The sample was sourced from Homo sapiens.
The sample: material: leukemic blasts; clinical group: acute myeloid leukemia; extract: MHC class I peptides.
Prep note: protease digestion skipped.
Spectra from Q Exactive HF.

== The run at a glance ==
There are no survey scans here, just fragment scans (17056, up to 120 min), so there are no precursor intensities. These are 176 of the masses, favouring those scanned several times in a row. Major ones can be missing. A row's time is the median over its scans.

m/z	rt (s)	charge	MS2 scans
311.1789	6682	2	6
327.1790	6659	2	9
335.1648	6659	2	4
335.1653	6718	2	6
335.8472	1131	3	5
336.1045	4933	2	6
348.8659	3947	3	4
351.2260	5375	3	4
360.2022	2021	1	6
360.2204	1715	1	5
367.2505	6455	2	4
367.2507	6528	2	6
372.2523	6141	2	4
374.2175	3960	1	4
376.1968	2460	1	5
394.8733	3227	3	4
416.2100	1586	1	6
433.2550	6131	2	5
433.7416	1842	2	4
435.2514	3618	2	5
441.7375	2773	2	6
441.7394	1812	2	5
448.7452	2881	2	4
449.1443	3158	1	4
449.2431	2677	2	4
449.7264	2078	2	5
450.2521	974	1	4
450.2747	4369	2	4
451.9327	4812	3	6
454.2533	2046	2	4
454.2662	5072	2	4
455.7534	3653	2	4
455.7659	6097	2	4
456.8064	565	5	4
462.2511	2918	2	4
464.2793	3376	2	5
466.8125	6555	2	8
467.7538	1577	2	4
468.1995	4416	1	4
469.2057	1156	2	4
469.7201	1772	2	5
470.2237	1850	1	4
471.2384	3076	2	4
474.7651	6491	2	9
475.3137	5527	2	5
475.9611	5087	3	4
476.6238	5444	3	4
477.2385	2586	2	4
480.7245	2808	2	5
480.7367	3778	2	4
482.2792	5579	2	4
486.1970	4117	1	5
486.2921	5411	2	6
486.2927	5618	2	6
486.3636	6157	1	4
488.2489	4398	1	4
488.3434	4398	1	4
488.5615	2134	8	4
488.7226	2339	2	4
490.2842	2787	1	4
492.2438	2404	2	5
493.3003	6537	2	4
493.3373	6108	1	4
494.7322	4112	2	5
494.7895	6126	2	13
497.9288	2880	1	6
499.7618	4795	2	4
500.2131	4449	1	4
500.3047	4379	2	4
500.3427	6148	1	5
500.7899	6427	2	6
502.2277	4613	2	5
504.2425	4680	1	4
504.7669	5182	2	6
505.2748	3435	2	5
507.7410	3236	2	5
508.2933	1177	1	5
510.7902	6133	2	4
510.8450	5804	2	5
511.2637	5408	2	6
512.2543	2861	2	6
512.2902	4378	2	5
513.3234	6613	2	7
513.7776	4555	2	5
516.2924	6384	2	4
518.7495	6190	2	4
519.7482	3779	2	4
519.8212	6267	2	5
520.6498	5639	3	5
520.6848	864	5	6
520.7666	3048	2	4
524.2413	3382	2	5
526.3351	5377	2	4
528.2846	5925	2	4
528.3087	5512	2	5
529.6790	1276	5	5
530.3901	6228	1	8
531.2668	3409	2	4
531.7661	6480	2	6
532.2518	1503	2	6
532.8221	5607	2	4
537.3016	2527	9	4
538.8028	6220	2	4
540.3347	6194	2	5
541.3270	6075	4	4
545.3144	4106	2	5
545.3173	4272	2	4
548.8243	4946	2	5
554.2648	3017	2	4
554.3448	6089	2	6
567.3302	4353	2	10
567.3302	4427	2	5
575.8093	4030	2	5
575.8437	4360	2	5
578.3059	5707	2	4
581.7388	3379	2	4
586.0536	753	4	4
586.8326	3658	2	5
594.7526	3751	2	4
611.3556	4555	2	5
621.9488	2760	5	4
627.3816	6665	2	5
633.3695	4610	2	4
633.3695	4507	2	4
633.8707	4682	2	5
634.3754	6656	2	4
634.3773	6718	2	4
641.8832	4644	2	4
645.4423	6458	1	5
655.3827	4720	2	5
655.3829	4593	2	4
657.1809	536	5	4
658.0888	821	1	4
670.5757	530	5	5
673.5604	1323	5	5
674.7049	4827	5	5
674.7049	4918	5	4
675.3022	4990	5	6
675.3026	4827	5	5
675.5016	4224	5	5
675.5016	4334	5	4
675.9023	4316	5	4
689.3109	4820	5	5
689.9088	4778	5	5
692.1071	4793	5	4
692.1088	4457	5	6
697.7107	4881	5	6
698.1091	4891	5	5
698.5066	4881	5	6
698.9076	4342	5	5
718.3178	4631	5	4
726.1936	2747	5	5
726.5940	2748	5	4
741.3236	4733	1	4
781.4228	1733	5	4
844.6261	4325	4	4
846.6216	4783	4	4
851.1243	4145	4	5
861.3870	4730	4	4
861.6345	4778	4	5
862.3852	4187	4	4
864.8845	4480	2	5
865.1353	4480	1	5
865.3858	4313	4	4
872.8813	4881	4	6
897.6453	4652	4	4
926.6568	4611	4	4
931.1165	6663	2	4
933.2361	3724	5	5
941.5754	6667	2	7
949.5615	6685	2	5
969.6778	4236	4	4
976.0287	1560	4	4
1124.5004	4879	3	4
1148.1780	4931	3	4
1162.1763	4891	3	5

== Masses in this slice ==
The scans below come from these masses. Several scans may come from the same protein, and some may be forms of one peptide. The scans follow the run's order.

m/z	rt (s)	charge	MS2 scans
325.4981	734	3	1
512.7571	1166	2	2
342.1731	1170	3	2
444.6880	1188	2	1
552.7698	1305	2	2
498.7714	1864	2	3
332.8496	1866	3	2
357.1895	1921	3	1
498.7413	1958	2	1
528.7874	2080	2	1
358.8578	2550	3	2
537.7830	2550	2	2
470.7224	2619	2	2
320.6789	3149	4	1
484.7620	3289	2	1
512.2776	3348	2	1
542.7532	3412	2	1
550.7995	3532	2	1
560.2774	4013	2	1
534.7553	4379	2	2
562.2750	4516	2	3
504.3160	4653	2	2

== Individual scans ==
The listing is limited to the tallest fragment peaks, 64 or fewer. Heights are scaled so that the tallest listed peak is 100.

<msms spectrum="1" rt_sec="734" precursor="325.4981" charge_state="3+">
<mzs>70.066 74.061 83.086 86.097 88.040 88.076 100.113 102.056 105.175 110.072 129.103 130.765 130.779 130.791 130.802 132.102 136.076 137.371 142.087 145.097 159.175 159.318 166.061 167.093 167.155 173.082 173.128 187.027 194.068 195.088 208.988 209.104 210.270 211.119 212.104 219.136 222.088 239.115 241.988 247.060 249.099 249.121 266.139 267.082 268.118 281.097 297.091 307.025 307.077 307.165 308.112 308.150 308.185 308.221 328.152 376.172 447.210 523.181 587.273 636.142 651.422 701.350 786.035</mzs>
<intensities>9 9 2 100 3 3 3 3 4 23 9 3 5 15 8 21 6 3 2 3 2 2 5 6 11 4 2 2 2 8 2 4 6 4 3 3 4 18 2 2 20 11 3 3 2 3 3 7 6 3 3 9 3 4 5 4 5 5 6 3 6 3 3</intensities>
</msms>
Peak labels:
- y1, 132.102
- y2, 219.136
- b2, 239.115
- b3, 376.172
- b4, 447.210
- a1, 74.061
- a2, 211.119
- int(HA), 209.104
- immonium L/I, 86.097
- immonium H, 110.072
First choice: THHAHTASL - 0.99
From: p21-activated protein kinase-interacting protein 1 (PAK1IP1, Q9NWT1)

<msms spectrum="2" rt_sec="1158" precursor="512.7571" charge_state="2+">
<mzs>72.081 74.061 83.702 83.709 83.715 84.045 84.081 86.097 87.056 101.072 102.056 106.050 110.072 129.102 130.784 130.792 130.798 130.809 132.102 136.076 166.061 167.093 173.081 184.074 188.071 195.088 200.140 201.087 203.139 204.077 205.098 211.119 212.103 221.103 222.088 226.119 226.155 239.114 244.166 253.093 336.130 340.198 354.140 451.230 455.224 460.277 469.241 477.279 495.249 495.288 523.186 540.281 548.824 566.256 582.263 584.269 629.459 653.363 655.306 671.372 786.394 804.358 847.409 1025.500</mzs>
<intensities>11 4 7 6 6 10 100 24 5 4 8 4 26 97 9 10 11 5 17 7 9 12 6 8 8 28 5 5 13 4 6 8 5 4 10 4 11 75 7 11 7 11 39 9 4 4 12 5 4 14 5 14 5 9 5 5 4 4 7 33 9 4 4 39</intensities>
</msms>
Peak labels:
- y1, 132.102
- y2, 203.139
- y4, 460.277
- y6, 671.372
- y7, 786.394
- b2, 239.114
- b3, 354.140
- y6-H2O, 653.363
- b2-H2O, 221.103
- b3-H2O, 336.130
- b7-H2O, 804.358
- a1, 74.061
- a2, 211.119
- int(PNK), 340.198
- int(DPNK), 455.224
- int(PNKE), 469.241
- int(PNKEA), 540.281
- immonium E-H2O, 84.045
- immonium K-NH3, 84.081
- immonium L/I, 86.097
- immonium N, 87.056
- immonium E, 102.056
- immonium H, 110.072
First choice: THDPNKEAL - 0.99
From: Zinc finger protein PLAGL2 (PLAGL2, Q9UPG8)

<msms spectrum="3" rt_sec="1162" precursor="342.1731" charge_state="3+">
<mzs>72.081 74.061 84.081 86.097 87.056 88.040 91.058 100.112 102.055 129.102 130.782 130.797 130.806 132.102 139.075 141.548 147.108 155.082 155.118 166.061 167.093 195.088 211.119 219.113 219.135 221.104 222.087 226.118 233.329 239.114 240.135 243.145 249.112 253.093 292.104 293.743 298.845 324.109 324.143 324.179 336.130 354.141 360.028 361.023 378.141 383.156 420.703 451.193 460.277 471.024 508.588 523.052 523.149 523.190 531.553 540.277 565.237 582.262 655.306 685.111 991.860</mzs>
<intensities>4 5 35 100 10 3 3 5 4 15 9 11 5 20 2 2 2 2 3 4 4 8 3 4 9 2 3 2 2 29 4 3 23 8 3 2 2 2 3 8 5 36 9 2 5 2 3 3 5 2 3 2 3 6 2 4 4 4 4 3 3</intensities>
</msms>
Same neutral mass as scan 2, in a different charge state and at about the same time. The peaks in common include that scan's b2, b3, y1 and y4.
Peak labels:
- y1, 132.102
- y4, 460.277
- b2, 239.114
- b3, 354.141
- b4, 451.193
- b5, 565.237
- b2-H2O, 221.104
- b3-H2O, 336.130
- a1, 74.061
- a2, 211.119
- int(NK), 243.145
- int(HD), 253.093
- int(PNKEA), 540.277
- immonium K-NH3, 84.081
- immonium L/I, 86.097
- immonium N, 87.056
- immonium D, 88.040
- immonium E, 102.055
First choice: THDPNKEAL - 0.99
From: Zinc finger protein PLAGL2 (PLAGL2, Q9UPG8)

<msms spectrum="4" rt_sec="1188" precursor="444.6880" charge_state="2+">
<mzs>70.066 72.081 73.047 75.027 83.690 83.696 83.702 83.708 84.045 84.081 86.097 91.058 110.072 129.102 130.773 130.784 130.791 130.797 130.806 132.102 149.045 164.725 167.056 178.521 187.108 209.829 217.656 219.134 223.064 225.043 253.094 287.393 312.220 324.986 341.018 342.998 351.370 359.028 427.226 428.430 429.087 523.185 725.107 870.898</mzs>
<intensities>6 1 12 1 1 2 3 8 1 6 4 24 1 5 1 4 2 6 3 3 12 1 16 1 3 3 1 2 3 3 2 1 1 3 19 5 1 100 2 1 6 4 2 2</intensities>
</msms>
Peak labels: none made
First choice: no peptide assigned

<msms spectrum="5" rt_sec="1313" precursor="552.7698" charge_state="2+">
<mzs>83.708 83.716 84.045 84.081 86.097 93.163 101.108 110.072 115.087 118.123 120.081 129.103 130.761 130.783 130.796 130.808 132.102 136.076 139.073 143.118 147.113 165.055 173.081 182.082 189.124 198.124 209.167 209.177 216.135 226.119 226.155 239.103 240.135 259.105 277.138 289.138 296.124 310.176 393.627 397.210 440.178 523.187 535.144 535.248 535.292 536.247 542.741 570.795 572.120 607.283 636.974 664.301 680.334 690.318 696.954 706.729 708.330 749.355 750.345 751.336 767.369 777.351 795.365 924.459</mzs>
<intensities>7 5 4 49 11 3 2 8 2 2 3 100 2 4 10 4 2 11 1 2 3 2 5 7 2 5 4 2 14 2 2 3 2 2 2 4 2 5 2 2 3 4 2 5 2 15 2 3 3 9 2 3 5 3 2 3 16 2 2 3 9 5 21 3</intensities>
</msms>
Peak labels:
- y1, 182.082
- y2, 310.176
- y3, 397.210
- b4, 536.247
- b5, 607.283
- b6, 708.330
- b7, 795.365
- b6-H2O, 690.318
- b7-H2O, 777.351
- a6, 680.334
- a7, 767.369
- immonium K-NH3, 84.081
- immonium K, 101.108
- immonium Y, 136.076
First choice: RYTDATSKY - 0.99
From: DnaJ homolog subfamily C member 3 (DNAJC3, Q13217)

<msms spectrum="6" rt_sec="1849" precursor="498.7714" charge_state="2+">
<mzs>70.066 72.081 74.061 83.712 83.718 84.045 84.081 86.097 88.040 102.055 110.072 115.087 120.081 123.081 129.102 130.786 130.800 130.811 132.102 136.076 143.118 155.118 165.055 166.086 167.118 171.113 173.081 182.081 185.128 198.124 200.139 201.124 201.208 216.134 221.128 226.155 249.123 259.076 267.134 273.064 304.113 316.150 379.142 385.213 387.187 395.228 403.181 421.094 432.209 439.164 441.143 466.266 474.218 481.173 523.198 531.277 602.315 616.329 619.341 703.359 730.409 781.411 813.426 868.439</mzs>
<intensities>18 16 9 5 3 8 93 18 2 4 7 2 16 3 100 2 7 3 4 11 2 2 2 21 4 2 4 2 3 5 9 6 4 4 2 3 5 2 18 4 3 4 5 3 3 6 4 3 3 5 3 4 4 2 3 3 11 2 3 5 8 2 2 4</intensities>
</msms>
Peak labels:
- y1, 166.086
- y2, 267.134
- y3, 395.228
- y4, 466.266
- y7, 781.411
- y8, 868.439
- b2, 216.134
- b4, 432.209
- b5, 531.277
- b6, 602.315
- b7, 730.409
- y2-H2O, 249.123
- b2-H2O, 198.124
- int(STD), 304.113
- int(TDV), 316.150
- int(TDVA), 387.187
- int(STDV), 403.181
- immonium V, 72.081
- immonium T, 74.061
- immonium K-NH3, 84.081
- immonium D, 88.040
- immonium F, 120.081
First choice: KSTDVAKTF - 0.95
From: Plastin-2 (LCP1, P13796)

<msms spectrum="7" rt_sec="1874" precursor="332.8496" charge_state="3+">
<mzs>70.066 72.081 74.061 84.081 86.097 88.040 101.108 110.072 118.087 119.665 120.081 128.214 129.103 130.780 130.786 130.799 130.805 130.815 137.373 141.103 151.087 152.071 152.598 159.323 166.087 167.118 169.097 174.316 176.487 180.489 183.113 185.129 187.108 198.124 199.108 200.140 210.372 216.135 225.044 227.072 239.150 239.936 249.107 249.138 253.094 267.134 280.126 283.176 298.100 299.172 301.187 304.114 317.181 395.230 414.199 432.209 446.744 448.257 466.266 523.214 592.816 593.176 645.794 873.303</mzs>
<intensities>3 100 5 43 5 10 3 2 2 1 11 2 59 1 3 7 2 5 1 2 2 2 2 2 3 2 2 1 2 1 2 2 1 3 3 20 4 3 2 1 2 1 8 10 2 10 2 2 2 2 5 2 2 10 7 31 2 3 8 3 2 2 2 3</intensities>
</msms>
Same neutral mass as scan 6, in a different charge state and at about the same time. Recurring here: that scan's b2, b4, y1, y2, y3 and y4.
Peak labels:
- y1, 166.087
- y2, 267.134
- y3, 395.230
- y4, 466.266
- b2, 216.135
- b3, 317.181
- b4, 432.209
- y4-H2O, 448.257
- b2-H2O, 198.124
- b2-NH3, 199.108
- b3-H2O, 299.172
- b4-H2O, 414.199
- a1, 101.108
- int(AK), 200.140
- int(AKT-H2O), 283.176
- int(AKT), 301.187
- int(STD), 304.114
- immonium V, 72.081
- immonium T, 74.061
- immonium K-NH3, 84.081
- immonium D, 88.040
- immonium F, 120.081
First choice: KSTDVAKTF - 0.99
From: Plastin-2 (LCP1, P13796)

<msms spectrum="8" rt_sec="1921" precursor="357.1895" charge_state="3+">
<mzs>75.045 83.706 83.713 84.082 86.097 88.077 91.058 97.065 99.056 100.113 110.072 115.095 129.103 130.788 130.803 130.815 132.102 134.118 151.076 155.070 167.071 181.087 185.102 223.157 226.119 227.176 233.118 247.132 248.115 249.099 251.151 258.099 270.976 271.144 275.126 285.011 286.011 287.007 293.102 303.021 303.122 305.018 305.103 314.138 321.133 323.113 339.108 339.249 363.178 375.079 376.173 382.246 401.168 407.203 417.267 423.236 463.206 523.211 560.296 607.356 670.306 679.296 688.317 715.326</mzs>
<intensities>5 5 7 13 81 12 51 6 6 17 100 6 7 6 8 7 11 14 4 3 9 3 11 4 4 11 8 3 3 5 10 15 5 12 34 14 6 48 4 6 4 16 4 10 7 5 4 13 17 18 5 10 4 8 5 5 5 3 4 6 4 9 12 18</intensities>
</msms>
Peak labels:
- y1, 132.102
- y3, 382.246
- y5, 607.356
- b2, 275.126
- b3, 376.173
- b4, 463.206
- b6, 688.317
- y2-H2O, 227.176
- b6-H2O, 670.306
- a2, 247.132
- int(PQH), 363.178
- immonium L/I, 86.097
- immonium H, 110.072
First choice: HHTSPQHLL - 0.99
From: Serine/threonine-protein kinase SIK3 (SIK3, Q9Y2K2)

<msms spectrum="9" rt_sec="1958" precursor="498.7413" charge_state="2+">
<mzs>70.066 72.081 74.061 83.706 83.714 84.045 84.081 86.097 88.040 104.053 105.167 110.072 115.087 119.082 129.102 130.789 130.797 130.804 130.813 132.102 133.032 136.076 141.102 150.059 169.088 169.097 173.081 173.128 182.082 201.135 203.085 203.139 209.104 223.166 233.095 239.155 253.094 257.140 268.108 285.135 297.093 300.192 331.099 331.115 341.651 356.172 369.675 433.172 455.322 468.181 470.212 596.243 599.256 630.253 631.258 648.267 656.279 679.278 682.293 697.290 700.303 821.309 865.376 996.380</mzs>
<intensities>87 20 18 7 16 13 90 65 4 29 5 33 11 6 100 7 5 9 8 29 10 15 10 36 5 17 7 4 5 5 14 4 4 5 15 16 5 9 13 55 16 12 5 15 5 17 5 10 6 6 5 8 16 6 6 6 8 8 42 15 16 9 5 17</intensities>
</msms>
Peak labels:
- y1, 132.102
- y2, 203.139
- y3, 300.192
- b5, 596.243
- b6, 697.290
- b8, 865.376
- b6-H2O, 679.278
- a1, 74.061
- int(DHNT), 468.181
- immonium P, 70.066
- immonium Q-NH3, 84.045
- immonium L/I, 86.097
- immonium D, 88.040
- immonium H, 110.072
First choice: TQDHNTPAL - 0.98
From: Proline-rich protein 14 (PRR14, Q9BWN1)
Looks chimeric with: FHAGGETM(+15.99)M (2+), giving y1 150.059, b2 285.135, y2 297.093, b3 356.172, b5 470.212, b6 599.256, b7 700.303

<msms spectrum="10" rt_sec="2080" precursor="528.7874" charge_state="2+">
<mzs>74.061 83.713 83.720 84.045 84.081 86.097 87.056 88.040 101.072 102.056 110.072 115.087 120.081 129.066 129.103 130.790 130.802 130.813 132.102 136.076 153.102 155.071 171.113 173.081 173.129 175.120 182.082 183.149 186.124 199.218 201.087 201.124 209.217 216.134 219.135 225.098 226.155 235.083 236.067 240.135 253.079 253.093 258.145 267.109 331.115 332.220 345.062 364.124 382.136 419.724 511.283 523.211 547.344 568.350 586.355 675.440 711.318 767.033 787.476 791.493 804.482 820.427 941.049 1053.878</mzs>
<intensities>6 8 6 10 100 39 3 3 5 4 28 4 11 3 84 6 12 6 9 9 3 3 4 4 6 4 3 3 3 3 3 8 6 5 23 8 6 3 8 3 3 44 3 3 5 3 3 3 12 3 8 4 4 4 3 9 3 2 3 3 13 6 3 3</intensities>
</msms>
Peak labels:
- y1, 132.102
- y2, 219.135
- y3, 332.220
- y5, 547.344
- y6, 675.440
- y7, 804.482
- b2, 253.093
- b3, 382.136
- b7^2, 419.724
- y2-H2O, 201.124
- b2-H2O, 235.083
- b3-H2O, 364.124
- b7-H2O, 820.427
- a1, 88.040
- a2, 225.098
- immonium E-H2O, 84.045
- immonium K-NH3, 84.081
- immonium L/I, 86.097
- immonium E, 102.056
- immonium H, 110.072
First choice: DHEKSKLSL - 0.99
From: U3 small nucleolar ribonucleoprotein protein MPP10 (MPHOSPH10, O00566)

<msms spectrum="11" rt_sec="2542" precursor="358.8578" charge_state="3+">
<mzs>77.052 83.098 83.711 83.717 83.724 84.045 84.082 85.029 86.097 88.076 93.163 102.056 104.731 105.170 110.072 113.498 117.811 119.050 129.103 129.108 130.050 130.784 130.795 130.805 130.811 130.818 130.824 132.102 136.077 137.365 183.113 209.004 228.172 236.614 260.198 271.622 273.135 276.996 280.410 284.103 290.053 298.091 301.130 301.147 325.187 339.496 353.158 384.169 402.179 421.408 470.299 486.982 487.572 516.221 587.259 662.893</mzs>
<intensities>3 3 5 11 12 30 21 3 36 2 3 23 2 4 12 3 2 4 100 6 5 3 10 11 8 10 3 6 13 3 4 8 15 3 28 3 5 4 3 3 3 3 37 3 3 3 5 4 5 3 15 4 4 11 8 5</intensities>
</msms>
Peak labels:
- y1, 132.102
- y2, 260.198
- b2, 301.130
- b3, 402.179
- b4, 516.221
- b5, 587.259
- y4-H2O, 470.299
- b3-H2O, 384.169
- a2, 273.135
- int(HTN), 353.158
- immonium E-H2O, 84.045
- immonium K-NH3, 84.082
- immonium L/I, 86.097
- immonium E, 102.056
- immonium H, 110.072
- immonium Y, 136.077
First choice: YHTNAEVKL - 0.99
From: SH2 domain-containing protein 3C (SH2D3C, Q8N5H7)

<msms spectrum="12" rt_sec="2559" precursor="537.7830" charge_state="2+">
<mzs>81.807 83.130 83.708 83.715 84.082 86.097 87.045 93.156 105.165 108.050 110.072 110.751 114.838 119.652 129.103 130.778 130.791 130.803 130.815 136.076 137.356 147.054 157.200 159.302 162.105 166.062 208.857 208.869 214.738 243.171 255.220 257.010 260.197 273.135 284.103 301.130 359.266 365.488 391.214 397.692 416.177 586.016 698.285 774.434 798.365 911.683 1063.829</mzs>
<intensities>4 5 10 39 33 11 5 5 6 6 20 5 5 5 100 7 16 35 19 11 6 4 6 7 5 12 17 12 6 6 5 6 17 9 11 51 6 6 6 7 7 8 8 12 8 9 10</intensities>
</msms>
Peak labels:
- y2, 260.197
- y3, 359.266
- y7, 774.434
- b2, 301.130
- y2-NH3, 243.171
- b6-H2O, 698.285
- a2, 273.135
- int(TNAE), 416.177
- immonium K-NH3, 84.082
- immonium L/I, 86.097
- immonium H, 110.072
- immonium Y, 136.076
First choice: YHTNAEVKL - 0.90
From: SH2 domain-containing protein 3C (SH2D3C, Q8N5H7)

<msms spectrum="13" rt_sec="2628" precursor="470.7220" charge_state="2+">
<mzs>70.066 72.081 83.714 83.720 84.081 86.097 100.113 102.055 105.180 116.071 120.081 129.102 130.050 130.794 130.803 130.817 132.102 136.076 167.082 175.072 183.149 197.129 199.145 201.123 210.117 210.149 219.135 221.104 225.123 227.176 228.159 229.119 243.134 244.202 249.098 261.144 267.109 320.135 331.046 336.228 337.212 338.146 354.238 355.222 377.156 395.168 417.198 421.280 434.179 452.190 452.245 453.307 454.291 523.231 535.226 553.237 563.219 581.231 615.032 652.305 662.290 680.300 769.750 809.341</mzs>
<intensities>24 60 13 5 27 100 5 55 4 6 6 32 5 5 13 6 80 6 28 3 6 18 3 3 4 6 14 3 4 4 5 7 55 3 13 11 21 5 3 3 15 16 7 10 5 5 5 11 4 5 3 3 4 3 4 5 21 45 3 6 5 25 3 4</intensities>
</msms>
Peak labels:
- y1, 132.102
- y2, 261.144
- b2, 267.109
- b3, 338.146
- b4, 395.168
- b5, 452.190
- b6, 581.231
- b7, 680.300
- b8, 809.341
- y2-H2O, 243.134
- b2-H2O, 249.098
- b3-H2O, 320.135
- b4-H2O, 377.156
- b5-H2O, 434.179
- b6-H2O, 563.219
- b7-H2O, 662.290
- a1, 102.055
- a6, 553.237
- a7, 652.305
- int(EV-CO), 201.123
- int(EV), 229.119
- immonium V, 72.081
- immonium L/I, 86.097
First choice: EHAGGEVEL - 0.99
From: Zinc finger protein 579 (ZNF579, Q8NAF0)

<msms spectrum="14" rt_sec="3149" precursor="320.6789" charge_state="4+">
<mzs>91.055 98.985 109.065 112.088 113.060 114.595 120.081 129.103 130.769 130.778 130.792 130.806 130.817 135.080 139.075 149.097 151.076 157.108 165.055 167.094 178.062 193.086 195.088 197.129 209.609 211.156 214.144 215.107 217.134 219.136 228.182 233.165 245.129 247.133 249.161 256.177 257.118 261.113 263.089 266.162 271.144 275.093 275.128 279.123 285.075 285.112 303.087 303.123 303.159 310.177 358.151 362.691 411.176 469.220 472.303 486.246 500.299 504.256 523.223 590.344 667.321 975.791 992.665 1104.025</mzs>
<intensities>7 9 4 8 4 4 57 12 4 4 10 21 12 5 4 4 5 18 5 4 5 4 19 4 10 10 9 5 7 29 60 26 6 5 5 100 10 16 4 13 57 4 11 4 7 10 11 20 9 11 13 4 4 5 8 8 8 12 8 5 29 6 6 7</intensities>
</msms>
Peak labels:
- y2, 310.177
- y4, 504.256
- y5, 667.321
- b2, 256.177
- b4, 500.299
- y4-H2O, 486.246
- a2, 228.182
- a4, 472.303
- int(YGH), 358.151
- immonium R-NH3, 112.088
- immonium F, 120.081
First choice: RVPFIYGHKY - 0.99
From: Very-long-chain enoyl-CoA reductase (TECR, Q9NZ01)

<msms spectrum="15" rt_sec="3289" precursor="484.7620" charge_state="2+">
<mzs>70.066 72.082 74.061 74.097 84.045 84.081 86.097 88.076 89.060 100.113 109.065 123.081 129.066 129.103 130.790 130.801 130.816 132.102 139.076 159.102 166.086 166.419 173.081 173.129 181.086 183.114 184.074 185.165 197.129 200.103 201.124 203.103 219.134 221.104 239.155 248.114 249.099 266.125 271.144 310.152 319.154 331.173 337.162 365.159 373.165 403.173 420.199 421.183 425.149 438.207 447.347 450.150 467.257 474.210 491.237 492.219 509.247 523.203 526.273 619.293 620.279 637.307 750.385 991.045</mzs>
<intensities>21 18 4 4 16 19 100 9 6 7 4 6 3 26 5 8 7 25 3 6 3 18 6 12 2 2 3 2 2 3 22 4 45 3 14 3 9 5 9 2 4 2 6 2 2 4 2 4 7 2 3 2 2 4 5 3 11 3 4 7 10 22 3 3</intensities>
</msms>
Peak labels:
- y1, 132.102
- y2, 219.134
- b2, 266.125
- b3, 337.162
- b4, 438.207
- b5, 509.247
- b6, 637.307
- b6^2, 319.154
- b7, 750.385
- y2-H2O, 201.124
- b2-H2O, 248.114
- b2-NH3, 249.099
- b4-H2O, 420.199
- b4-NH3, 421.183
- b5-H2O, 491.237
- b5-NH3, 492.219
- b6-H2O, 619.293
- b6-NH3, 620.279
- b6-H2O^2, 310.152
- int(AQ), 200.103
- immonium T, 74.061
- immonium Q-NH3, 84.045
- immonium L/I, 86.097
First choice: QHATAQLSL - 0.99
From: ETS domain-containing transcription factor ERF (ERF, P50548)

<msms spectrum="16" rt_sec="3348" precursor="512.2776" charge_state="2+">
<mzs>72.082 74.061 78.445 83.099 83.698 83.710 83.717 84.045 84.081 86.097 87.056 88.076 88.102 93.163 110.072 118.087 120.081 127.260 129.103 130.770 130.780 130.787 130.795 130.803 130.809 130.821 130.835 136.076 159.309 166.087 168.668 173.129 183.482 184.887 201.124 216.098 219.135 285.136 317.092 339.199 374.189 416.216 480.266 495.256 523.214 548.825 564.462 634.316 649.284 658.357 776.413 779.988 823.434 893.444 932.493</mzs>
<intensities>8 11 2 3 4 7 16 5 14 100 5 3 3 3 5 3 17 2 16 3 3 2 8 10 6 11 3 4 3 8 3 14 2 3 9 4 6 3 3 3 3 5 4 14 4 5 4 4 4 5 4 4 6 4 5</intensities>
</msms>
Peak labels:
- y1, 166.087
- y4, 495.256
- y7, 823.434
- b2, 201.124
- b4, 416.216
- y8-NH3, 893.444
- a2, 173.129
- int(TN), 216.098
- immonium T, 74.061
- immonium K-NH3, 84.081
- immonium L/I, 86.097
- immonium N, 87.056
- immonium F, 120.081
First choice: ISTNLKNSF - 0.50
From: CCR4-NOT transcription complex subunit 1 (CNOT1, A5YKK6), if the peptide is right

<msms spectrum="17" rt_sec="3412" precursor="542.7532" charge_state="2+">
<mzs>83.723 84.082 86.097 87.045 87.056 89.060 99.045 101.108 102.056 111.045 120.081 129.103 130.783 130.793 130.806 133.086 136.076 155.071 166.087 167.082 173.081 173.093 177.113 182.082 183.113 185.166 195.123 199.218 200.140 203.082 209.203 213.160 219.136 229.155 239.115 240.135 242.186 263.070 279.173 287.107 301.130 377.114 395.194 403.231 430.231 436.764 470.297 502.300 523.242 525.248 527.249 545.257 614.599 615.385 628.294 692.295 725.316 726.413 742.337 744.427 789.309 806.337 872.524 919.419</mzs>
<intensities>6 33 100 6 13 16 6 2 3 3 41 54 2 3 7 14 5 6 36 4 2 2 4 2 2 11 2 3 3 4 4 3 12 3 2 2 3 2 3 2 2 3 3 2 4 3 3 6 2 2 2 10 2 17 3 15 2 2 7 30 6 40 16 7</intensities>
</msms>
Peak labels:
- y1, 166.087
- y2, 279.173
- b4, 430.231
- b5, 545.257
- b6, 692.295
- b7, 806.337
- b8, 919.419
- b5-H2O, 527.249
- b6-CH4SO, 628.294
- b7-CH4SO, 742.337
- b7-NH3, 789.309
- a1, 101.108
- int(TA), 173.093
- int(DM(+15.99)), 263.070
- int(DM(+15.99)N), 377.114
- immonium K-NH3, 84.082
- immonium L/I, 86.097
- immonium N, 87.056
- immonium E, 102.056
- immonium F, 120.081
First choice: KTAEDM(+15.99)NLF - 0.98
From: Acyl-CoA 6-desaturase (FADS2, O95864)

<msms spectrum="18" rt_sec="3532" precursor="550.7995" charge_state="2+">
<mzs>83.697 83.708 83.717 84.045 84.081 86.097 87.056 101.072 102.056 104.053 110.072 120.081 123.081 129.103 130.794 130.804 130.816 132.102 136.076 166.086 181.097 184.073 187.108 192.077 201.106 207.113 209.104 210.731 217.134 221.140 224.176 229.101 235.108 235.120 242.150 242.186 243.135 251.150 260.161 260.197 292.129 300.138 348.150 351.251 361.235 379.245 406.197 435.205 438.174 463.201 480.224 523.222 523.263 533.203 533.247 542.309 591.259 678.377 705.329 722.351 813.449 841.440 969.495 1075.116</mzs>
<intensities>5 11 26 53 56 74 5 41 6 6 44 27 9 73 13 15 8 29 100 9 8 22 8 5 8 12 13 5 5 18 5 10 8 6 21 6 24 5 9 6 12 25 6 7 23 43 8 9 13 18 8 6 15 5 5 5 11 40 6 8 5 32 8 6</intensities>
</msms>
Peak labels:
- y1, 132.102
- y2, 260.161
- y6, 722.351
- b2, 242.186
- b3, 379.245
- b6, 678.377
- b7, 841.440
- b8, 969.495
- y2-H2O, 242.150
- y2-NH3, 243.135
- y3-NH3, 406.197
- y6-NH3, 705.329
- b2-H2O, 224.176
- b3-H2O, 361.235
- a3, 351.251
- a7, 813.449
- int(PM-CO), 201.106
- int(AY-CO), 207.113
- int(PM), 229.101
- int(AY), 235.108
- int(HP), 235.120
- int(IH), 251.150
- int(YQ), 292.129
- int(PMA), 300.138
- int(PMAY), 463.201
- int(PMAYQ), 591.259
- immonium Q-NH3, 84.045
- immonium K-NH3, 84.081
- immonium L/I, 86.097
- immonium Q, 101.072
- immonium M, 104.053
- immonium H, 110.072
- immonium Y, 136.076
First choice: KIHPMAYQL - 0.99
From: Casein kinase II subunit beta (CSNK2B, P67870)

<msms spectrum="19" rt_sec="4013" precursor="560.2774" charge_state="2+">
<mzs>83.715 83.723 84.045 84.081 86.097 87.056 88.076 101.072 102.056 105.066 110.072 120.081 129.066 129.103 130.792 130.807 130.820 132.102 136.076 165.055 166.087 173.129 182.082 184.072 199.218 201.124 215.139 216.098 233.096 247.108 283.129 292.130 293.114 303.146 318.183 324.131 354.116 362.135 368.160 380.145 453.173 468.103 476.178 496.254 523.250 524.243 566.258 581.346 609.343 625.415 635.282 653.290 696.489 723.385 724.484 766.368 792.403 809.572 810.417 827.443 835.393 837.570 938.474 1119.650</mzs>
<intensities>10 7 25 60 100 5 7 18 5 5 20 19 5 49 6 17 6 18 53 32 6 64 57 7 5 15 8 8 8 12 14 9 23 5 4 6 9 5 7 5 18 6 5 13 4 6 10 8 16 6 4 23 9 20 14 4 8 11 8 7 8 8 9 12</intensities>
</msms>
Peak labels:
- y1, 182.082
- b4, 496.254
- b5, 609.343
- b7, 723.385
- b8, 810.417
- b9, 938.474
- y2-H2O, 292.130
- y2-NH3, 293.114
- y3-NH3, 380.145
- b8-H2O, 792.403
- a5, 581.346
- int(GFL), 318.183
- int(YGF), 368.160
- immonium Q-NH3, 84.045
- immonium K-NH3, 84.081
- immonium L/I, 86.097
- immonium Q, 101.072
- immonium F, 120.081
- immonium Y, 136.076
First choice: KYGFLGGSQY - 0.99
From: TBC1 domain family member 10B (TBC1D10B, Q4KMP7)

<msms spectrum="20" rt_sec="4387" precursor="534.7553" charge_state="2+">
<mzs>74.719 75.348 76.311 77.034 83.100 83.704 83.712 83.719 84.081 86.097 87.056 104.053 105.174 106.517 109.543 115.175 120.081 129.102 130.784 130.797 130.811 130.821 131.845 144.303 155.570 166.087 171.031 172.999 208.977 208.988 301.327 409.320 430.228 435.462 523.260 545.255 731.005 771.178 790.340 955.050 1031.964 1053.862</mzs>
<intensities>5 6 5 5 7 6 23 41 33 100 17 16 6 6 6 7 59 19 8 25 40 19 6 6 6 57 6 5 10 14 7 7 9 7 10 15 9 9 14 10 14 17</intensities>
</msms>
Relative to scan 17, the neutral mass is about 16.00 Da lighter. The peaks in common include scan 17's b4, b5 and y1. Shifted by that mass: scan 17's b7 to 790.340.
Peak labels:
- y1, 166.087
- b4, 430.228
- b5, 545.255
- b7, 790.340
- immonium K-NH3, 84.081
- immonium L/I, 86.097
- immonium N, 87.056
- immonium M, 104.053
- immonium F, 120.081
First choice: KTAEDMNLF - 0.99
From: Acyl-CoA 6-desaturase (FADS2, O95864)

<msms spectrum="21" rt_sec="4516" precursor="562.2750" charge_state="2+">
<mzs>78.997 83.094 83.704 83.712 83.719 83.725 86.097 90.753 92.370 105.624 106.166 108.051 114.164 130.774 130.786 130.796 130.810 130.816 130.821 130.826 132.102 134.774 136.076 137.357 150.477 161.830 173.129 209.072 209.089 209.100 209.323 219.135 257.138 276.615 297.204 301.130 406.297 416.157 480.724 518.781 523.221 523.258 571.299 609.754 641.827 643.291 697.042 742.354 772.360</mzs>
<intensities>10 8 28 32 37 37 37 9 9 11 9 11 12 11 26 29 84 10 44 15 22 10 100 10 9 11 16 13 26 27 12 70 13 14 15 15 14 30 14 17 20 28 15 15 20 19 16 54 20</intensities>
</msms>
Peak labels:
- y1, 132.102
- y2, 219.135
- b2, 301.130
- b3, 416.157
- b5, 643.291
- b6, 742.354
- immonium L/I, 86.097
- immonium Y, 136.076
First choice: YHDINVYSL - 0.99
From: CCR4-NOT transcription complex subunit 1 (CNOT1, A5YKK6)

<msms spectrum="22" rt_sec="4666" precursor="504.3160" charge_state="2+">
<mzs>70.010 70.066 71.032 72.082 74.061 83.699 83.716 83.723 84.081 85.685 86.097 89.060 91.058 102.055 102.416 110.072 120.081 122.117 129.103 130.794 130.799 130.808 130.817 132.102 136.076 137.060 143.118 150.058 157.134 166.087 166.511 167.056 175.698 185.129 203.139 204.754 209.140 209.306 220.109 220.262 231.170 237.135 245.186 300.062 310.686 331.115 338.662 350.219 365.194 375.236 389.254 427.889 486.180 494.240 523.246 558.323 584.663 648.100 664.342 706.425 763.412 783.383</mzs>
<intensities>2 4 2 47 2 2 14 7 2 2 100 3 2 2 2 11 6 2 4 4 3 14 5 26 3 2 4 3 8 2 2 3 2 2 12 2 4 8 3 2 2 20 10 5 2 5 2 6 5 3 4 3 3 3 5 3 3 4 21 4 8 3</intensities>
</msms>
Peak labels:
- y1, 132.102
- y2, 203.139
- b2, 237.135
- b3, 350.219
- b6, 706.425
- y2-H2O, 185.129
- a2, 209.140
- immonium V, 72.082
- immonium K-NH3, 84.081
- immonium L/I, 86.097
- immonium H, 110.072
First choice: VHLKDLVAL - 0.98
From: RAS guanyl-releasing protein 2 (RASGRP2, Q7LDG7)

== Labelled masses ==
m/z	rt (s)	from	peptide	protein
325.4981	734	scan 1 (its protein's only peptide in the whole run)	THHAHTASL	PAK1IP1 (rests on one peptide)
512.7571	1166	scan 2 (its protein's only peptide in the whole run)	THDPNKEAL	PLAGL2 (rests on one peptide)
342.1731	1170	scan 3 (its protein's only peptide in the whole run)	THDPNKEAL	PLAGL2 (rests on one peptide)
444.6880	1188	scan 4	unlabelled	-
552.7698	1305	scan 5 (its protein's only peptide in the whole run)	RYTDATSKY	DNAJC3 (rests on one peptide)
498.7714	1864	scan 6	KSTDVAKTF	LCP1
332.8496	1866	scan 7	KSTDVAKTF	LCP1
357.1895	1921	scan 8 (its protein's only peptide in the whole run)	HHTSPQHLL	SIK3 (rests on one peptide)
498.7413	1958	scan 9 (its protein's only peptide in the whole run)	TQDHNTPAL	PRR14 (rests on one peptide)
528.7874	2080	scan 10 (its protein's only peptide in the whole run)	DHEKSKLSL	MPHOSPH10 (rests on one peptide)
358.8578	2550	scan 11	YHTNAEVKL	SH2D3C
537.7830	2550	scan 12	YHTNAEVKL	SH2D3C
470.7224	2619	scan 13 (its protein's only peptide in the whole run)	EHAGGEVEL	ZNF579 (rests on one peptide)
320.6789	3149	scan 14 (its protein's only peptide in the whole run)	RVPFIYGHKY	TECR (rests on one peptide)
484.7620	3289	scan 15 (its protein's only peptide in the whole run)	QHATAQLSL	ERF (rests on one peptide)
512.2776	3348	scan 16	ISTNLKNSF (uncertain)	CNOT1, if the peptide is right
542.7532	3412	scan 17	KTAEDM(+15.99)NLF	FADS2
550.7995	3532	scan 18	KIHPMAYQL	CSNK2B
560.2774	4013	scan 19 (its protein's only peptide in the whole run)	KYGFLGGSQY	TBC1D10B (rests on one peptide)
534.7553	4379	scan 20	KTAEDMNLF	FADS2
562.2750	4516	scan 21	YHDINVYSL	CNOT1
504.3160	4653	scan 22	VHLKDLVAL	RASGRP2